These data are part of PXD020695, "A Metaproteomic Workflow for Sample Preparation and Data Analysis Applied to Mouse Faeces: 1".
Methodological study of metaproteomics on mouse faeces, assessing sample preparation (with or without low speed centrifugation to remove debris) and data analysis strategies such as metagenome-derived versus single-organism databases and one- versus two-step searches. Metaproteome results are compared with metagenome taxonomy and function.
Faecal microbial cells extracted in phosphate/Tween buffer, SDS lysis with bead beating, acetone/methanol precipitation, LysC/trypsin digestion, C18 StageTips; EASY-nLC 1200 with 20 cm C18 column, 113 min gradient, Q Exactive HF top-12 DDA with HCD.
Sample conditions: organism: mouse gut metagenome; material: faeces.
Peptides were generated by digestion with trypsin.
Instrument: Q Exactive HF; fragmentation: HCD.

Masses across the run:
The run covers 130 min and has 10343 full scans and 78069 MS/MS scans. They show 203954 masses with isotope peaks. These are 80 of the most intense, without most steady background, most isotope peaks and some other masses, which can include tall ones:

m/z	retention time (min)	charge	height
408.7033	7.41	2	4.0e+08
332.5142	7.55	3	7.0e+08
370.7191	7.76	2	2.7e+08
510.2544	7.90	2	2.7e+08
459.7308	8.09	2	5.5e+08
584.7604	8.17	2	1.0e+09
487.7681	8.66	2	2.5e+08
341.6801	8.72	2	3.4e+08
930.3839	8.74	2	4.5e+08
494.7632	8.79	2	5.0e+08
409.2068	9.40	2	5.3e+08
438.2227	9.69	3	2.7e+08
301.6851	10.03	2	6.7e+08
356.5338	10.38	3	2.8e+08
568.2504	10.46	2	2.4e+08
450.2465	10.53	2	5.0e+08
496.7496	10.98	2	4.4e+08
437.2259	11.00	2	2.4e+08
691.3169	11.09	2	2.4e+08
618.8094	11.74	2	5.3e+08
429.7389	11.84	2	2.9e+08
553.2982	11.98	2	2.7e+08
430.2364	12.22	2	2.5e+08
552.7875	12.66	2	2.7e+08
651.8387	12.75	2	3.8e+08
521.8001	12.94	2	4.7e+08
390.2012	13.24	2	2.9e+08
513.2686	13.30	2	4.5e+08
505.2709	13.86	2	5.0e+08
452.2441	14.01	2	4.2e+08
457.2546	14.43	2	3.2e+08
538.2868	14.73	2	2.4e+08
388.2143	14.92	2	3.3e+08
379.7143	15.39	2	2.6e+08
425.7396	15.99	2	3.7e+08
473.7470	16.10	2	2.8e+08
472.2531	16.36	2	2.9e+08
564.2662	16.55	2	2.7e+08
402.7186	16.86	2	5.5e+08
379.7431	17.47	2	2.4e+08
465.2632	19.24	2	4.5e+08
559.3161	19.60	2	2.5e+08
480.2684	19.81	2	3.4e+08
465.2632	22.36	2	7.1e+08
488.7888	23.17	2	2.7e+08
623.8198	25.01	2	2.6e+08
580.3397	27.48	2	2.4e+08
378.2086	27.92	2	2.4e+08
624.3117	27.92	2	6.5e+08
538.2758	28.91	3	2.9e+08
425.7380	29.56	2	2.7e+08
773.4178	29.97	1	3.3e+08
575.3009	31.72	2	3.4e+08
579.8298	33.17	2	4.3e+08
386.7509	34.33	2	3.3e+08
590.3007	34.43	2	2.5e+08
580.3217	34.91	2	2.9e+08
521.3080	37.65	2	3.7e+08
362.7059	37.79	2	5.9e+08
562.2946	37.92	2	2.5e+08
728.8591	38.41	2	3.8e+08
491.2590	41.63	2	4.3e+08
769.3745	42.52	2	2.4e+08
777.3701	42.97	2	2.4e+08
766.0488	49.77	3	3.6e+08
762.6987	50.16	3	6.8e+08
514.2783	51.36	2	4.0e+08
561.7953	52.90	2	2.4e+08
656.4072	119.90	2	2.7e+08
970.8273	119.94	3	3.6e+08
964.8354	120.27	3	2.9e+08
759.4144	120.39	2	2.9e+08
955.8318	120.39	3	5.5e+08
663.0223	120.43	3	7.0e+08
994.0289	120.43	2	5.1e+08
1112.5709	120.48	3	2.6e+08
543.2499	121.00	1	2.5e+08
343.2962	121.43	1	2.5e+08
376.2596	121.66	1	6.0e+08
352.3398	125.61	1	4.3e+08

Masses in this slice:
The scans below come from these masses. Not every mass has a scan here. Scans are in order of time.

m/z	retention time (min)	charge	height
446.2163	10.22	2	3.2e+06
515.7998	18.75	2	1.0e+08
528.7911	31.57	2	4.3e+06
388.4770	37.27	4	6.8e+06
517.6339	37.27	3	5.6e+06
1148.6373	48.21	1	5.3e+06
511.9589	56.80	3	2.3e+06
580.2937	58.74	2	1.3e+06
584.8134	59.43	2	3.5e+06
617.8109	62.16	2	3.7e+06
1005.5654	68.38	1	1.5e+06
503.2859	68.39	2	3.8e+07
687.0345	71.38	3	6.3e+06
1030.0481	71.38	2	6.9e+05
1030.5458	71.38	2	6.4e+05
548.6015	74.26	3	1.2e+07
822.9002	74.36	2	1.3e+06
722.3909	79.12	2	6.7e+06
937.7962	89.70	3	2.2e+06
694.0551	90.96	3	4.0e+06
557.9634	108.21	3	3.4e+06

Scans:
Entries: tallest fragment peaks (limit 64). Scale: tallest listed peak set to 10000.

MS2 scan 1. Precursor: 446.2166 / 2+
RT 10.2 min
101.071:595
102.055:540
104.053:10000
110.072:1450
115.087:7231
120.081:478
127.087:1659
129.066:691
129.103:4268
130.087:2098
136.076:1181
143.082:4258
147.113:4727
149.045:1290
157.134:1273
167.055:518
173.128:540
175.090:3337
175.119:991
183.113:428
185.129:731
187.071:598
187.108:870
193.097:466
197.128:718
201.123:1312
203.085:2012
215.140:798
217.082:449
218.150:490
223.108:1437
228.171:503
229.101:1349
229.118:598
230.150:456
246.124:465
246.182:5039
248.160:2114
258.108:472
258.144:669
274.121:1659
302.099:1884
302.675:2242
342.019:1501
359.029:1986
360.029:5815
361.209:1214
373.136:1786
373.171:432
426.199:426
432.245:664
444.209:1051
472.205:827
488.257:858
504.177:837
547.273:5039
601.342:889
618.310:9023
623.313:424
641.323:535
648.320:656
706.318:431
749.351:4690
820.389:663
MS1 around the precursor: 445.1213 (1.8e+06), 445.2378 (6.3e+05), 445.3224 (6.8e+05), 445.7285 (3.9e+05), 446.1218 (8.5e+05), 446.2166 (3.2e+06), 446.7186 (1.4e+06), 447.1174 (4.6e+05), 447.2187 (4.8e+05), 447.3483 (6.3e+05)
Assignments: y1 +K = 147.113, y2 +V = 246.182, y3 +D = 361.209, y5 +GE = 547.273, y6 +A = 618.310, y7 +M = 749.351, y8 +A = 820.389, b2 +AA = 143.082, b3 +M = 274.121, y1-H2O = 129.103, y1-NH3 = 130.087, y2-H2O = 228.171, a2 = 115.087, internal-AG-CO = 101.071, internal-AG = 129.066, internal-AM-CO = 175.090, internal-GE = 187.071, internal-AM = 203.085, internal-AGE = 258.108, internal-GED = 302.099, internal-AGED = 373.136, immonium E = 102.055, immonium M = 104.053
Proposed peptides:
* AAMAGEDVK, probability 99%

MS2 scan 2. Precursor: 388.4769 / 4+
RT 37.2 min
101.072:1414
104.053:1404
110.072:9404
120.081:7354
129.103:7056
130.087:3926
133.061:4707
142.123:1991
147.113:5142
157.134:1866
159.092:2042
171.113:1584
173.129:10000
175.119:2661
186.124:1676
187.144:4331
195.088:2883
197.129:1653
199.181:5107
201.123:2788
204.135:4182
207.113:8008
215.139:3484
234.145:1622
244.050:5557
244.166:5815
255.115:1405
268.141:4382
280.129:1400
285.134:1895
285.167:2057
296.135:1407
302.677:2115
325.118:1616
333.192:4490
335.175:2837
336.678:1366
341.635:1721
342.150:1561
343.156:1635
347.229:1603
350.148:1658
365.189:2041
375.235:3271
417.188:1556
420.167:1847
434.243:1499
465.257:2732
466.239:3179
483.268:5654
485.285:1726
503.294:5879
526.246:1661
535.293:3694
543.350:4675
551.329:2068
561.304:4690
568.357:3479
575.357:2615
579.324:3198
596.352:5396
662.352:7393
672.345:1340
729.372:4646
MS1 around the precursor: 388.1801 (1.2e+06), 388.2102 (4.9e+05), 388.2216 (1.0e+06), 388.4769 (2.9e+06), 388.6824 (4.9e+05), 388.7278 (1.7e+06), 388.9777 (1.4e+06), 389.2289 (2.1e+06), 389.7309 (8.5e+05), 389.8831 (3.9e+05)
Assignments: y1 +K = 147.113, y2 +G = 204.135, y3 +M = 335.175, y4 +V = 434.243, y5 +T = 535.293, y6 +H = 672.345, y6^2+ = 336.678, y7 +G = 729.372, y7^2+ = 365.189, b2 +QR = 285.167, b4 +PT = 483.268, b5 +L = 596.352, y1-H2O = 129.103, y1-NH3 = 130.087, y2-H2O = 186.124, b2-NH3 = 268.141, b4-H2O = 465.257, b4-NH3 = 466.239, b5-NH3 = 579.324, a1 = 101.072, a5 = 568.357, internal-GHT = 296.135, immonium M = 104.053, immonium H = 110.072
Proposed peptides:
* QRPTLIIGHTVMGK, probability 99%

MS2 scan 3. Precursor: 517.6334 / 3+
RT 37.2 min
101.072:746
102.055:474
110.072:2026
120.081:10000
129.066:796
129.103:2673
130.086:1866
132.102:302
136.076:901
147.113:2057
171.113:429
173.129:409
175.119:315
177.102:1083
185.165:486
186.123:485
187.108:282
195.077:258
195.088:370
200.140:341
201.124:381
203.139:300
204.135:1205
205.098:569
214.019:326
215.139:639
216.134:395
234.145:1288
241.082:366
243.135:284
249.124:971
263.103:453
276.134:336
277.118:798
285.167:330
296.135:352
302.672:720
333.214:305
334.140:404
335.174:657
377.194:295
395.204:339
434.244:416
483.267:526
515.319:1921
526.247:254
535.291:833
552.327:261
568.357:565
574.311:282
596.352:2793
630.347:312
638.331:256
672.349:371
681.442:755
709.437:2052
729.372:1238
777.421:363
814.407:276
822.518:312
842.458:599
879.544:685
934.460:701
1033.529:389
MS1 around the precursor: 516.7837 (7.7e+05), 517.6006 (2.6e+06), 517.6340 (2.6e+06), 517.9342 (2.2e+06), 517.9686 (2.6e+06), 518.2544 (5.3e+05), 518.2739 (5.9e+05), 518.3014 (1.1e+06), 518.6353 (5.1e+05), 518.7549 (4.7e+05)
The same neutral mass as scan 2, in a different charge state and at about the same time. Shared peaks include that scan's b5, y1, y2, y3, y4, y5, y6 and y7.
Assignments: y1 +K = 147.113, y2 +G = 204.135, y3 +M = 335.174, y4 +V = 434.244, y5 +T = 535.291, y6 +H = 672.349, y7 +G = 729.372, y8 +I = 842.458, b2 +QR = 285.167, b4 +PT = 483.267, b5 +L = 596.352, b6 +I = 709.437, b7 +I = 822.518, b8 +G = 879.544, y1-H2O = 129.103, y1-NH3 = 130.086, y2-H2O = 186.123, y2-NH3 = 187.108, a1 = 101.072, a5 = 568.357, a6 = 681.442, internal-GHT = 296.135, internal-GHTV = 395.204, immonium H = 110.072
Proposed peptides:
* QRPTLIIGHTVMGK, probability 99%

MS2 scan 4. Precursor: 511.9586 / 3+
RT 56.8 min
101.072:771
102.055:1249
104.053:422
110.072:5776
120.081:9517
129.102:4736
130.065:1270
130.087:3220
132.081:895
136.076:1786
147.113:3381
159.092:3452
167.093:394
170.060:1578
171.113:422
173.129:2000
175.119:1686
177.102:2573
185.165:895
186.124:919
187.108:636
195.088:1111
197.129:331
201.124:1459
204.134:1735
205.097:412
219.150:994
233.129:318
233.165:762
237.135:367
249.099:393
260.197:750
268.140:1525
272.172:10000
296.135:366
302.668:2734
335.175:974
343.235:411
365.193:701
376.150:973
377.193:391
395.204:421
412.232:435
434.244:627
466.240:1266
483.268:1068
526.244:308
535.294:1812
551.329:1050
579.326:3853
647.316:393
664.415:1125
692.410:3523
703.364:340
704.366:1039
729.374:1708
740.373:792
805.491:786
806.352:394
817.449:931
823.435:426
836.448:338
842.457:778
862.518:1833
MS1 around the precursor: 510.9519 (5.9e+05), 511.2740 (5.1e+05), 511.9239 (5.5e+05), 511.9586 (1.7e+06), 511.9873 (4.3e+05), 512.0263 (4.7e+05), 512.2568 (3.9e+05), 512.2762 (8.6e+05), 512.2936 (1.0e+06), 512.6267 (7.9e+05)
Against scan 3, the neutral mass is about 17.02 Da lighter. Recurring here: that scan's y1, y2, y3, y4, y5, y7 and y8. Moved by the same mass: that scan's b2 to 268.140, b4 to 466.240, b5 to 579.326, b6 to 692.410, b7 to 805.491.
Assignments: y1 +K = 147.113, y2 +G = 204.134, y3 +M = 335.175, y4 +V = 434.244, y5 +T = 535.294, y7 +GH = 729.374, y8 +I = 842.457, b2 +[Gln->pyro-Glu]-QR = 268.140, b3 +P = 365.193, b4 +T = 466.240, b5 +L = 579.326, b6 +I = 692.410, b7 +I = 805.491, b8 +G = 862.518, y1-H2O = 129.102, y1-NH3 = 130.087, y2-H2O = 186.124, y2-NH3 = 187.108, a5 = 551.329, a6 = 664.415, internal-GHT = 296.135, internal-GHTV = 395.204, immonium Q = 101.072, immonium M = 104.053, immonium H = 110.072
Proposed peptides:
* [Gln->pyro-Glu]-QRPTLIIGHTVMGK, probability 99%

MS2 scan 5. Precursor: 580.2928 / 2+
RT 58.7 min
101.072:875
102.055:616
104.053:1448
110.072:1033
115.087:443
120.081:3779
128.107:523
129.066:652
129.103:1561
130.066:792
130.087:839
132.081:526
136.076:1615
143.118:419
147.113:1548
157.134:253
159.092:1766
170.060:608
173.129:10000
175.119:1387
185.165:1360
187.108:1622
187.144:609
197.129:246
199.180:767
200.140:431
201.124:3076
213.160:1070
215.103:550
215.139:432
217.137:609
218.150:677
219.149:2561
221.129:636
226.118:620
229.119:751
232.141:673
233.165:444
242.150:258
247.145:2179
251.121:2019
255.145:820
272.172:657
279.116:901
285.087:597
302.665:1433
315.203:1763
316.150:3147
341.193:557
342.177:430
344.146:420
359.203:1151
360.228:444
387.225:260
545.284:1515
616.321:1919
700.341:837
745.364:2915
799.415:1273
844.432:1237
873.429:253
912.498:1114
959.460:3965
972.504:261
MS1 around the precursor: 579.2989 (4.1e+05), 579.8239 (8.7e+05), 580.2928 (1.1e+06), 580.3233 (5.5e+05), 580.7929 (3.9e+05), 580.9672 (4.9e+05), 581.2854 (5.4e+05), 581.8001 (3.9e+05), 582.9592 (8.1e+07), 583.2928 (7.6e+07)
Assignments: y1 +R = 175.119, y2 +P = 272.172, y3 +S = 359.203, y4 +W = 545.284, y5 +A = 616.321, y6 +E = 745.364, y7 +V = 844.432, y8 +D = 959.460, b2 +SI = 201.124, b3 +D = 316.150, y2-NH3 = 255.145, y3-H2O = 341.193, y3-NH3 = 342.177, a2 = 173.129, internal-DV-CO = 187.108, internal-DV = 215.103, internal-ID = 229.119, internal-DVE = 344.146, immonium E = 102.055, immonium W = 159.092
Proposed peptides:
* SIDVEAWSPR, probability 99%

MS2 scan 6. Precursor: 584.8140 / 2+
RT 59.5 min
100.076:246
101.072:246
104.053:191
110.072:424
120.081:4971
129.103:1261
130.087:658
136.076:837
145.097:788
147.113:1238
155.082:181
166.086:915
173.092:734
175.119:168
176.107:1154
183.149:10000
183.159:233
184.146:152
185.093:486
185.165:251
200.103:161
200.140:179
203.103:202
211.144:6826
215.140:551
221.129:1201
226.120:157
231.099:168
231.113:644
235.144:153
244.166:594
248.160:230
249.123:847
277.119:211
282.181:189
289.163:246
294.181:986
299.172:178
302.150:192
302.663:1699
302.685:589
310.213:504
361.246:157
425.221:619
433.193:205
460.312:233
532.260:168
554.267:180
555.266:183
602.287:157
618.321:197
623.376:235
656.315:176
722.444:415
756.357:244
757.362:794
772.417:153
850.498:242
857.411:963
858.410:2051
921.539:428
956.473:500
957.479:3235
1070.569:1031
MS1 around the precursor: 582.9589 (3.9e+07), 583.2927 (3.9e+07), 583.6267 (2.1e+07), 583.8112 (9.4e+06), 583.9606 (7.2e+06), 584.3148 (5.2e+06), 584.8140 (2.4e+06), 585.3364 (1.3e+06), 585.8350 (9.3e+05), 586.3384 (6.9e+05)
Assignments: y1 +K = 147.113, y2 +F = 294.181, y3 +M = 425.221, y4 +E = 554.267, y6 +TT = 756.357, y7 +T = 857.411, y8 +V = 956.473, b2 +PL = 211.144, b3 +V = 310.213, y1-H2O = 129.103, y1-NH3 = 130.087, a2 = 183.149, internal-TT-H2O = 185.093, internal-TT = 203.103, internal-TE = 231.099, internal-TTTE = 433.193, immonium M = 104.053, immonium F = 120.081, y4 13C = 555.266, y6 13C = 757.362, y7 13C = 858.410, y8 13C = 957.479
Proposed peptides:
* PLVTTTEMFK isolated at M+2, probability 99%

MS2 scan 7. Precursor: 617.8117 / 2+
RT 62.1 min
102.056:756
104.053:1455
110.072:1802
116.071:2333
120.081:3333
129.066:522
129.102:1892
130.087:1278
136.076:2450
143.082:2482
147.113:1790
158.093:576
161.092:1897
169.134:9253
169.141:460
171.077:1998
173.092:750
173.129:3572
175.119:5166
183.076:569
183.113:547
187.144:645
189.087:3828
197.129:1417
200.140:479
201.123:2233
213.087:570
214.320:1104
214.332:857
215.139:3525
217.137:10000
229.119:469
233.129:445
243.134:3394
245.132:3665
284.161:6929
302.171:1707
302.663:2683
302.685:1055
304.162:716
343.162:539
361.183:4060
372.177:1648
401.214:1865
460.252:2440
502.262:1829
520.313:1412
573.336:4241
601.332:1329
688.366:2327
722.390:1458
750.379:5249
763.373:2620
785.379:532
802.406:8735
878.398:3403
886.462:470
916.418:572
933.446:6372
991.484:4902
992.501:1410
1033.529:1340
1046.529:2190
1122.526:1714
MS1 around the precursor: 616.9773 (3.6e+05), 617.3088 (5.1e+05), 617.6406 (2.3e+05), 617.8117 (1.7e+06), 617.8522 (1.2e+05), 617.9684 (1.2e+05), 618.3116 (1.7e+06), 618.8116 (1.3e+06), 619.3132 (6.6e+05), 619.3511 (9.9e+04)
Assignments: y1 +R = 175.119, y2 +E = 304.162, y3 +G = 361.183, y4 +V = 460.252, y5 +L = 573.336, y6 +D = 688.366, y7 +N = 802.406, y8 +M = 933.446, y9 +L = 1046.529, b2 +ST = 189.087, b3 +L = 302.171, y1-NH3 = 158.093, y7-NH3 = 785.379, y8-NH3 = 916.418, b2-H2O = 171.077, b3-H2O = 284.161, a2 = 161.092, internal-NDL = 343.162, immonium E = 102.056, immonium M = 104.053
Proposed peptides:
* STLMNDLVGER, probability 99%

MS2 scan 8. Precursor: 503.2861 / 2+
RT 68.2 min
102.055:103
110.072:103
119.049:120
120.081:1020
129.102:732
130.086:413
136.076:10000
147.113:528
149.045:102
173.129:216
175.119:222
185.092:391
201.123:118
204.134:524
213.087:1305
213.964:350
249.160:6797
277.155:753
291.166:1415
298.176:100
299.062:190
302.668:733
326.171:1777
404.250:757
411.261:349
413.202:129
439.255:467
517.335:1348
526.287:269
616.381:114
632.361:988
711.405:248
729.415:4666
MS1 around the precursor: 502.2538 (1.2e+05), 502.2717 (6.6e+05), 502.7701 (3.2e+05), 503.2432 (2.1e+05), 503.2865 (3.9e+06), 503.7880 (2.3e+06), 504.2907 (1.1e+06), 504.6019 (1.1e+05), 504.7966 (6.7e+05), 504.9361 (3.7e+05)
Assignments: y1 +K = 147.113, y2 +G = 204.134, y3 +S = 291.166, y4 +L = 404.250, y5 +L = 517.335, y6 +D = 632.361, y7 +P = 729.415, b2 +YL = 277.155, y1-H2O = 129.102, y1-NH3 = 130.086, y7-H2O = 711.405, a2 = 249.160, internal-LS-CO = 173.129, internal-PD-CO = 185.092, internal-LS = 201.123, internal-PD = 213.087, internal-LPD = 326.171, internal-LPDL = 439.255, internal-PDLLS = 526.287, immonium Y = 136.076
Proposed peptides:
* YLPDLLSGK, probability 99%

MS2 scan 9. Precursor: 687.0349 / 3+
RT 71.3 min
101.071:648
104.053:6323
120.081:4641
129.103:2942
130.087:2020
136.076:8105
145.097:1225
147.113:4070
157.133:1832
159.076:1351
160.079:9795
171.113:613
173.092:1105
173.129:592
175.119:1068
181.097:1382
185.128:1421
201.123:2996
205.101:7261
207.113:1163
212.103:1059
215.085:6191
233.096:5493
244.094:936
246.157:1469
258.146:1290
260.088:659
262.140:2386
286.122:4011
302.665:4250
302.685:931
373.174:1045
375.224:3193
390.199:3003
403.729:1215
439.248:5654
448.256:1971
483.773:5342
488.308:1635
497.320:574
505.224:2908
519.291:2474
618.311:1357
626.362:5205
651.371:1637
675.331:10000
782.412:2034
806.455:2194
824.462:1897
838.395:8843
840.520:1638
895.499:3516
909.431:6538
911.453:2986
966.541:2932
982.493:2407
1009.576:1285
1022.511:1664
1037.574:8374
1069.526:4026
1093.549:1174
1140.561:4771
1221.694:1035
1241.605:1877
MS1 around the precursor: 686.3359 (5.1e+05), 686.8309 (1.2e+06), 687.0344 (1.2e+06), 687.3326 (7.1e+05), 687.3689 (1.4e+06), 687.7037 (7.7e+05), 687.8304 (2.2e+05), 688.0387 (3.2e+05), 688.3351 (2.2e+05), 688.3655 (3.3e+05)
Assignments: y1 +K = 147.113, y3 +NE = 390.199, y4 +D = 505.224, y5 +L = 618.311, y6 +G = 675.331, y7 +Y = 838.395, y8 +A = 909.431, y9 +L = 1022.511, y10 +A = 1093.549, b4 = 497.320, b5 +E = 626.362, b7 +PT = 824.462, b8 +A = 895.499, b8^2+ = 448.256, b9 +A = 966.541, b9^2+ = 483.773, b10 +A = 1037.574, b10^2+ = 519.291, b12 +LA = 1221.694, y1-H2O = 129.103, y1-NH3 = 130.087, y2-H2O = 258.146, y3-NH3 = 373.174, b7-H2O = 806.455, b7-H2O^2+ = 403.729, b8-H2O^2+ = 439.248, a10 = 1009.576, internal-TA-CO = 145.097, internal-AL-CO = 157.133, internal-GL = 171.113, internal-TA = 173.092, internal-AL = 185.128, internal-NE = 244.094, immonium Y = 136.076
Proposed peptides:
* RIINEPTAAALAYGLDNEK, probability 99%

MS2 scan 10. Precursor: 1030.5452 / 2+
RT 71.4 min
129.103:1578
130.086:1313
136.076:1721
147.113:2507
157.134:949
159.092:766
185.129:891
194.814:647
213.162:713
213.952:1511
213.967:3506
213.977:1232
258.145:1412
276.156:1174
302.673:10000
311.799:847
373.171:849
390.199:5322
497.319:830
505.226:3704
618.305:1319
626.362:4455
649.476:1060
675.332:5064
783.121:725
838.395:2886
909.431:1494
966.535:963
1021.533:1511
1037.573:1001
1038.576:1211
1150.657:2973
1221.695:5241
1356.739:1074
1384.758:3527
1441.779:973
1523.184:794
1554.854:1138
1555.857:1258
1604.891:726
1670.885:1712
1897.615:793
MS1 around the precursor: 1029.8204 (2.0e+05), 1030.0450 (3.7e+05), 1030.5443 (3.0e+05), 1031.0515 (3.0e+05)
Assignments: y1 +K = 147.113, y2 +E = 276.156, y3 +N = 390.199, y4 +D = 505.226, y5 +L = 618.305, y6 +G = 675.332, y7 +Y = 838.395, y8 +A = 909.431, b4 = 497.319, b5 +E = 626.362, b9 = 966.535, b10 +A = 1037.573, b11 +L = 1150.657, b12 +A = 1221.695, b13 +Y = 1384.758, b14 +G = 1441.779, b15 +L = 1554.854, y1-H2O = 129.103, y1-NH3 = 130.086, y2-H2O = 258.145, y3-NH3 = 373.171, prec-NH3^2+ = 1021.533, internal-AL-CO = 157.134, internal-AL = 185.129, immonium Y = 136.076, b10 13C = 1038.576, b15 13C = 1555.857
Proposed peptides:
* RIINEPTAAALAYGLDNEK isolated at M+1, probability 99%

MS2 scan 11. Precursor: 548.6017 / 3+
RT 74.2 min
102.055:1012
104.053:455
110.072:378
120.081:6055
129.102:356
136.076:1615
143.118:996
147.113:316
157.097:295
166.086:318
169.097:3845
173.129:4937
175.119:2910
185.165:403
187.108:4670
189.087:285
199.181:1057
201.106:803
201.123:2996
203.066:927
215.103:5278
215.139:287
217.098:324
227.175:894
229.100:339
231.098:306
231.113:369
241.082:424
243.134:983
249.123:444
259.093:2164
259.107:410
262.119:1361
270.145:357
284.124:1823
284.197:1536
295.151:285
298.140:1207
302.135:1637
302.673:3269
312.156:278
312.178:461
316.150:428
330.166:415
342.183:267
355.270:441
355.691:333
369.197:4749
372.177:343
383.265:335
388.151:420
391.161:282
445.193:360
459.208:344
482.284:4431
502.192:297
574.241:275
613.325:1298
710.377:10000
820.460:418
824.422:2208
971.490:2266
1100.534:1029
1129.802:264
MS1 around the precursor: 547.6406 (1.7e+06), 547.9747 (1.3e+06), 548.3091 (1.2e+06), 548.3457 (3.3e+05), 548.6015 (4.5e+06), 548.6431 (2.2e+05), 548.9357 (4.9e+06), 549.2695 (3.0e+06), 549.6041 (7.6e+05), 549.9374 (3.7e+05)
Assignments: y1 +R = 175.119, y2 +H = 312.178, y3 +G = 369.197, y4 +L = 482.284, y5 +M = 613.325, y6 +P = 710.377, y6^2+ = 355.691, y7 +N = 824.422, y8 +F = 971.490, y9 +E = 1100.534, b2 +VD = 215.103, b3 +S = 302.135, y2-NH3 = 295.151, b3-H2O = 284.124, a2 = 187.108, internal-SL-CO = 173.129, internal-PM-CO = 201.106, internal-SL = 201.123, internal-DS = 203.066, internal-LE-CO = 215.139, internal-PM = 229.100, internal-EE-CO = 231.098, internal-EE-H2O = 241.082, internal-LE = 243.134, internal-EE = 259.093, internal-FN = 262.119, internal-DSL-H2O = 298.140, internal-SLE-H2O = 312.156, internal-DSL = 316.150, internal-SLE = 330.166, internal-PML = 342.183, internal-LEE = 372.177, internal-EFN = 391.161, internal-DSLE = 445.193, internal-SLEE = 459.208, immonium E = 102.055, immonium M = 104.053, immonium H = 110.072, immonium F = 120.081
Proposed peptides:
* VDSLEEFNPMLGHR, probability 99%

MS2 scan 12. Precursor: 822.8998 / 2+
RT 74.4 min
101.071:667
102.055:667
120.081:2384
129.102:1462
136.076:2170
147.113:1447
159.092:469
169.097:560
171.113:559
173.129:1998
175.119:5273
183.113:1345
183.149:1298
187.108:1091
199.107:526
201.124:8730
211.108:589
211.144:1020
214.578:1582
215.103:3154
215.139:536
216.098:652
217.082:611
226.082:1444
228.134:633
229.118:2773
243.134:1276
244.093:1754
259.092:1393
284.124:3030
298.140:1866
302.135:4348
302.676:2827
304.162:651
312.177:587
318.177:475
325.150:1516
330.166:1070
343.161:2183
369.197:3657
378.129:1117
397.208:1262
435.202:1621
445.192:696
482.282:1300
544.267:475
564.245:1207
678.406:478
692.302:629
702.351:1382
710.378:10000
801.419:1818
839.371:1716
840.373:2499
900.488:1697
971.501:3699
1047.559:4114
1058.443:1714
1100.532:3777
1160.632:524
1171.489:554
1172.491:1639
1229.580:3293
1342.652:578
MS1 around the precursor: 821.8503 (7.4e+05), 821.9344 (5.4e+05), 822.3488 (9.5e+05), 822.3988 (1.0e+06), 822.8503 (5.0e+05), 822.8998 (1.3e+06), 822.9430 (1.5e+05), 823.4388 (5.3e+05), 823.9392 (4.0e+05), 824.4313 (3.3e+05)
Assignments: y1 +R = 175.119, y2 +H = 312.177, y3 +G = 369.197, y4 +L = 482.282, y6 +PM = 710.378, y8 +FN = 971.501, y9 +E = 1100.532, y10 +E = 1229.580, y11 +L = 1342.652, b2 +VD = 215.103, b3 +S = 302.135, b5 +LE = 544.267, b3-H2O = 284.124, b4-H2O = 397.208, a2 = 187.108, internal-LG = 171.113, internal-SL-CO = 173.129, internal-SL-H2O = 183.113, internal-SL = 201.124, internal-LE-CO = 215.139, internal-LE = 243.134, internal-EE = 259.092, internal-SLE = 330.166, internal-DSLE = 445.192, immonium E = 102.055, immonium F = 120.081
Proposed peptides:
* VDSLEEFNPMLGHR isolated at M+1, probability 99%

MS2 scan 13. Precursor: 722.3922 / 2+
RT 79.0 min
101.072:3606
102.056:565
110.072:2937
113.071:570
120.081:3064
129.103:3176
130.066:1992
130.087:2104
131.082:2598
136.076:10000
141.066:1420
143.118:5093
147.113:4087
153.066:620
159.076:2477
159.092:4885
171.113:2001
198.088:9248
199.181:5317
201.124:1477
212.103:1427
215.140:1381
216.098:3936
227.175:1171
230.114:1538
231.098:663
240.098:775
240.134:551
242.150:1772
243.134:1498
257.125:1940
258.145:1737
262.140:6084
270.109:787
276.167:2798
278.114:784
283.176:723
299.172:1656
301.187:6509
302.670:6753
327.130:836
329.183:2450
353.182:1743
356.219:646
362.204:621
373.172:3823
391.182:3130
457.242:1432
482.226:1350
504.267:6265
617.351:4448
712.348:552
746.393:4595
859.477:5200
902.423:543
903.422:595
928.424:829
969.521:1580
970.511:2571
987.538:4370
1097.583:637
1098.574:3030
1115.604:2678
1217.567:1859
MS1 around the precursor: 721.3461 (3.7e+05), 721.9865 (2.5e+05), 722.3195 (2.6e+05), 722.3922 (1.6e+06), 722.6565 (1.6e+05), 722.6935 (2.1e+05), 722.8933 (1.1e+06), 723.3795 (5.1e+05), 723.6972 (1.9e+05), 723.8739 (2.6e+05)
Assignments: y1 +K = 147.113, y2 +D = 262.140, y3 +E = 391.182, y4 +L = 504.267, y5 +I = 617.351, y6 +E = 746.393, y7 +L = 859.477, y8 +Q = 987.538, y9 +Q = 1115.604, b2 +AS = 159.076, b3 +G = 216.098, b4 +L = 329.183, b5 +Q = 457.242, y1-H2O = 129.103, y1-NH3 = 130.087, y3-H2O = 373.172, y8-H2O = 969.521, y8-NH3 = 970.511, y9-H2O = 1097.583, y9-NH3 = 1098.574, b2-H2O = 141.066, b3-H2O = 198.088, a2 = 131.082, a4 = 301.187, internal-GL-CO = 143.118, internal-GL = 171.113, internal-IL-CO = 199.181, internal-LE-CO = 215.140, internal-IL = 227.175, internal-SGL-H2O = 240.134, internal-LQ = 242.150, internal-LE = 243.134, internal-QQ = 257.125, internal-SGL = 258.145, internal-GLQ = 299.172, internal-LEI = 356.219, immonium Q = 101.072, immonium E = 102.056
Proposed peptides:
* ASGLQQLEILEDK, probability 99%

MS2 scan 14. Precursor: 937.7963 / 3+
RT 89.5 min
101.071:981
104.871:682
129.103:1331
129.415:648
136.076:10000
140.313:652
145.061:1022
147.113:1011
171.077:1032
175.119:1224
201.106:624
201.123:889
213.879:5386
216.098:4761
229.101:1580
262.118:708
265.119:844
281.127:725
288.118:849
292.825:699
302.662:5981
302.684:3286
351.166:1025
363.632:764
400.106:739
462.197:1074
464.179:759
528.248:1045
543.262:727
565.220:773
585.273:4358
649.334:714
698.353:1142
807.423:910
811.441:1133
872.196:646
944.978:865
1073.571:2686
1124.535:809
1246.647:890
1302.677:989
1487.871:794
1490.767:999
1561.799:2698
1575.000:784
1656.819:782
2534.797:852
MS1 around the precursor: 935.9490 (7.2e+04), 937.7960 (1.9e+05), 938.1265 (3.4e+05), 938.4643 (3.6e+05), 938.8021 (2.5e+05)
Assignments: y1 +R = 175.119, y4 +HSE = 528.248, y5 +G = 585.273, y6 +L = 698.353, y7 +I = 811.441, y9 +YV = 1073.571, y12 +GAT = 1302.677, y14 +ST = 1490.767, y15 +A = 1561.799, y18^2+ +PMV = 944.978, b2 +SG = 145.061, b3 +A = 216.098, b5-H2O = 462.197, internal-PM-CO = 201.106, internal-PM = 229.101, internal-YT = 265.119, internal-TGE = 288.118, immonium Y = 136.076
Proposed peptides:
* SGAYTGEVSAPMVASTGATYVILGHSER, probability 90%

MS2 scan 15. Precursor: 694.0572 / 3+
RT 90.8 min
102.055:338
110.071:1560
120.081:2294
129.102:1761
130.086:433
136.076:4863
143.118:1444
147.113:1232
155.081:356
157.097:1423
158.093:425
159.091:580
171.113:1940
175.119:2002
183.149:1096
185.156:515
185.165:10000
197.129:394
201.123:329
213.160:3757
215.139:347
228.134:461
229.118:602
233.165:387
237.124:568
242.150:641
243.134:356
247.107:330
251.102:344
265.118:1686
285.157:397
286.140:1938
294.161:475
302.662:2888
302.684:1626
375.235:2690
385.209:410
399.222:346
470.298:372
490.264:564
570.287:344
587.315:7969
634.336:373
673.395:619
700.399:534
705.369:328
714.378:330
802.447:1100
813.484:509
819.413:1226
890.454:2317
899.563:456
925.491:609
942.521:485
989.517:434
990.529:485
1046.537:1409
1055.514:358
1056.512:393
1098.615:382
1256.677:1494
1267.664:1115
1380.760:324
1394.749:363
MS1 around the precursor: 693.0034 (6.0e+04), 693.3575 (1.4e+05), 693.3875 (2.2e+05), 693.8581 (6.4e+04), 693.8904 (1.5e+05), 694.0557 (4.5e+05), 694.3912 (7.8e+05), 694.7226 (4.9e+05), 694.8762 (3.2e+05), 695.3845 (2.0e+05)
Assignments: y1 +R = 175.119, y3 +SL = 375.235, y4 +D = 490.264, y5 +P = 587.315, y5^2+ = 294.161, y6 +I = 700.399, y7 +L = 813.484, y8 +E = 942.521, y10 +GV = 1098.615, y12 +GT = 1256.677, y15^2+ +PIH = 802.447, b2 +IV = 213.160, b12 = 1267.664, b12^2+ = 634.336, b13 +L = 1380.760, y1-NH3 = 158.093, y4-NH3^2+ = 237.124, y5-NH3 = 570.287, y5-H2O^2+ = 285.157, y8-NH3 = 925.491, a2 = 185.165, internal-GV-CO = 129.102, internal-GV = 157.097, internal-SL = 201.123, internal-EL-CO = 215.139, internal-VE = 229.118, internal-EL = 243.134, internal-YT-H2O = 247.107, internal-YT = 265.118, internal-GVE = 286.140, internal-GVEL = 399.222, immonium E = 102.055, immonium H = 110.071, immonium Y = 136.076
Proposed peptides:
* IVYTPIHGTGVELIPDSLR, probability 99%

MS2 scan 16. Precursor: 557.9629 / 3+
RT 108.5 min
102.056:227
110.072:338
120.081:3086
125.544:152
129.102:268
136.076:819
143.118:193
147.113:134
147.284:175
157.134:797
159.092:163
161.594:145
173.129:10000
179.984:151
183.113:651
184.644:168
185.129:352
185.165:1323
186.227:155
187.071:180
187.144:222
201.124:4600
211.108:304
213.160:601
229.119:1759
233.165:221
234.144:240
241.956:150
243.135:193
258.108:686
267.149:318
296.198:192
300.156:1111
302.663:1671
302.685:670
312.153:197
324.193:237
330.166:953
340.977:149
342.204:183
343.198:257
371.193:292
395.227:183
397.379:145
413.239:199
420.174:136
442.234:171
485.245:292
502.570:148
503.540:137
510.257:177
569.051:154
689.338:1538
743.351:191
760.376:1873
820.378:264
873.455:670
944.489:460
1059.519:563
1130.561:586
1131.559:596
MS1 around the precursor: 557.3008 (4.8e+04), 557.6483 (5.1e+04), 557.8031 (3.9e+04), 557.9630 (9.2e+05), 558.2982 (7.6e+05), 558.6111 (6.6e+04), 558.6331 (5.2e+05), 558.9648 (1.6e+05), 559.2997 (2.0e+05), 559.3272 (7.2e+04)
Assignments: y1 +K = 147.113, y2 +S = 234.144, y4 +NH = 485.245, y6 +GF = 689.338, y7 +A = 760.376, y8 +L = 873.455, y9 +A = 944.489, y10 +D = 1059.519, y11 +A = 1130.561, b2 +SL = 201.124, b3 +E = 330.166, y1-H2O = 129.102, y7-NH3 = 743.351, b2-H2O = 183.113, b3-H2O = 312.153, a2 = 173.129, internal-IA-CO = 157.134, internal-IA = 185.129, internal-VI-CO = 185.165, internal-AD = 187.071, internal-EV-H2O = 211.108, internal-VI = 213.160, internal-EV = 229.119, internal-LE = 243.135, internal-ADA = 258.108, internal-IAD = 300.156, internal-LEV-H2O = 324.193, internal-LEV = 342.204, internal-IADA = 371.193, internal-EVIA = 413.239, immonium E = 102.056, immonium H = 110.072, immonium F = 120.081, y11 13C = 1131.559
Proposed peptides:
* SLEVIADALAGFNHSK, probability 99%

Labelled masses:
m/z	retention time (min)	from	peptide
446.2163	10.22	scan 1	AAMAGEDVK
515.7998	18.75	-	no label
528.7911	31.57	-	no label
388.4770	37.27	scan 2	QRPTLIIGHTVMGK
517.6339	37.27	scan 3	QRPTLIIGHTVMGK
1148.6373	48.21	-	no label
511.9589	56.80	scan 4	[Gln->pyro-Glu]-QRPTLIIGHTVMGK
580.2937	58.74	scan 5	SIDVEAWSPR
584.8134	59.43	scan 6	PLVTTTEMFK isolated at M+2
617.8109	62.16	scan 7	STLMNDLVGER
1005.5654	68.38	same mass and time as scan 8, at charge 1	YLPDLLSGK
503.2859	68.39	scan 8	YLPDLLSGK
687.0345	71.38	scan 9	RIINEPTAAALAYGLDNEK
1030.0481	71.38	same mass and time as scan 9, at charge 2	RIINEPTAAALAYGLDNEK
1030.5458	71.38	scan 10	RIINEPTAAALAYGLDNEK isolated at M+1
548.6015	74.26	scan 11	VDSLEEFNPMLGHR
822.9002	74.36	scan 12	VDSLEEFNPMLGHR isolated at M+1
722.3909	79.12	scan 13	ASGLQQLEILEDK
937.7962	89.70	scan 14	SGAYTGEVSAPMVASTGATYVILGHSER
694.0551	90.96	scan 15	IVYTPIHGTGVELIPDSLR
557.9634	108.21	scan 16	SLEVIADALAGFNHSK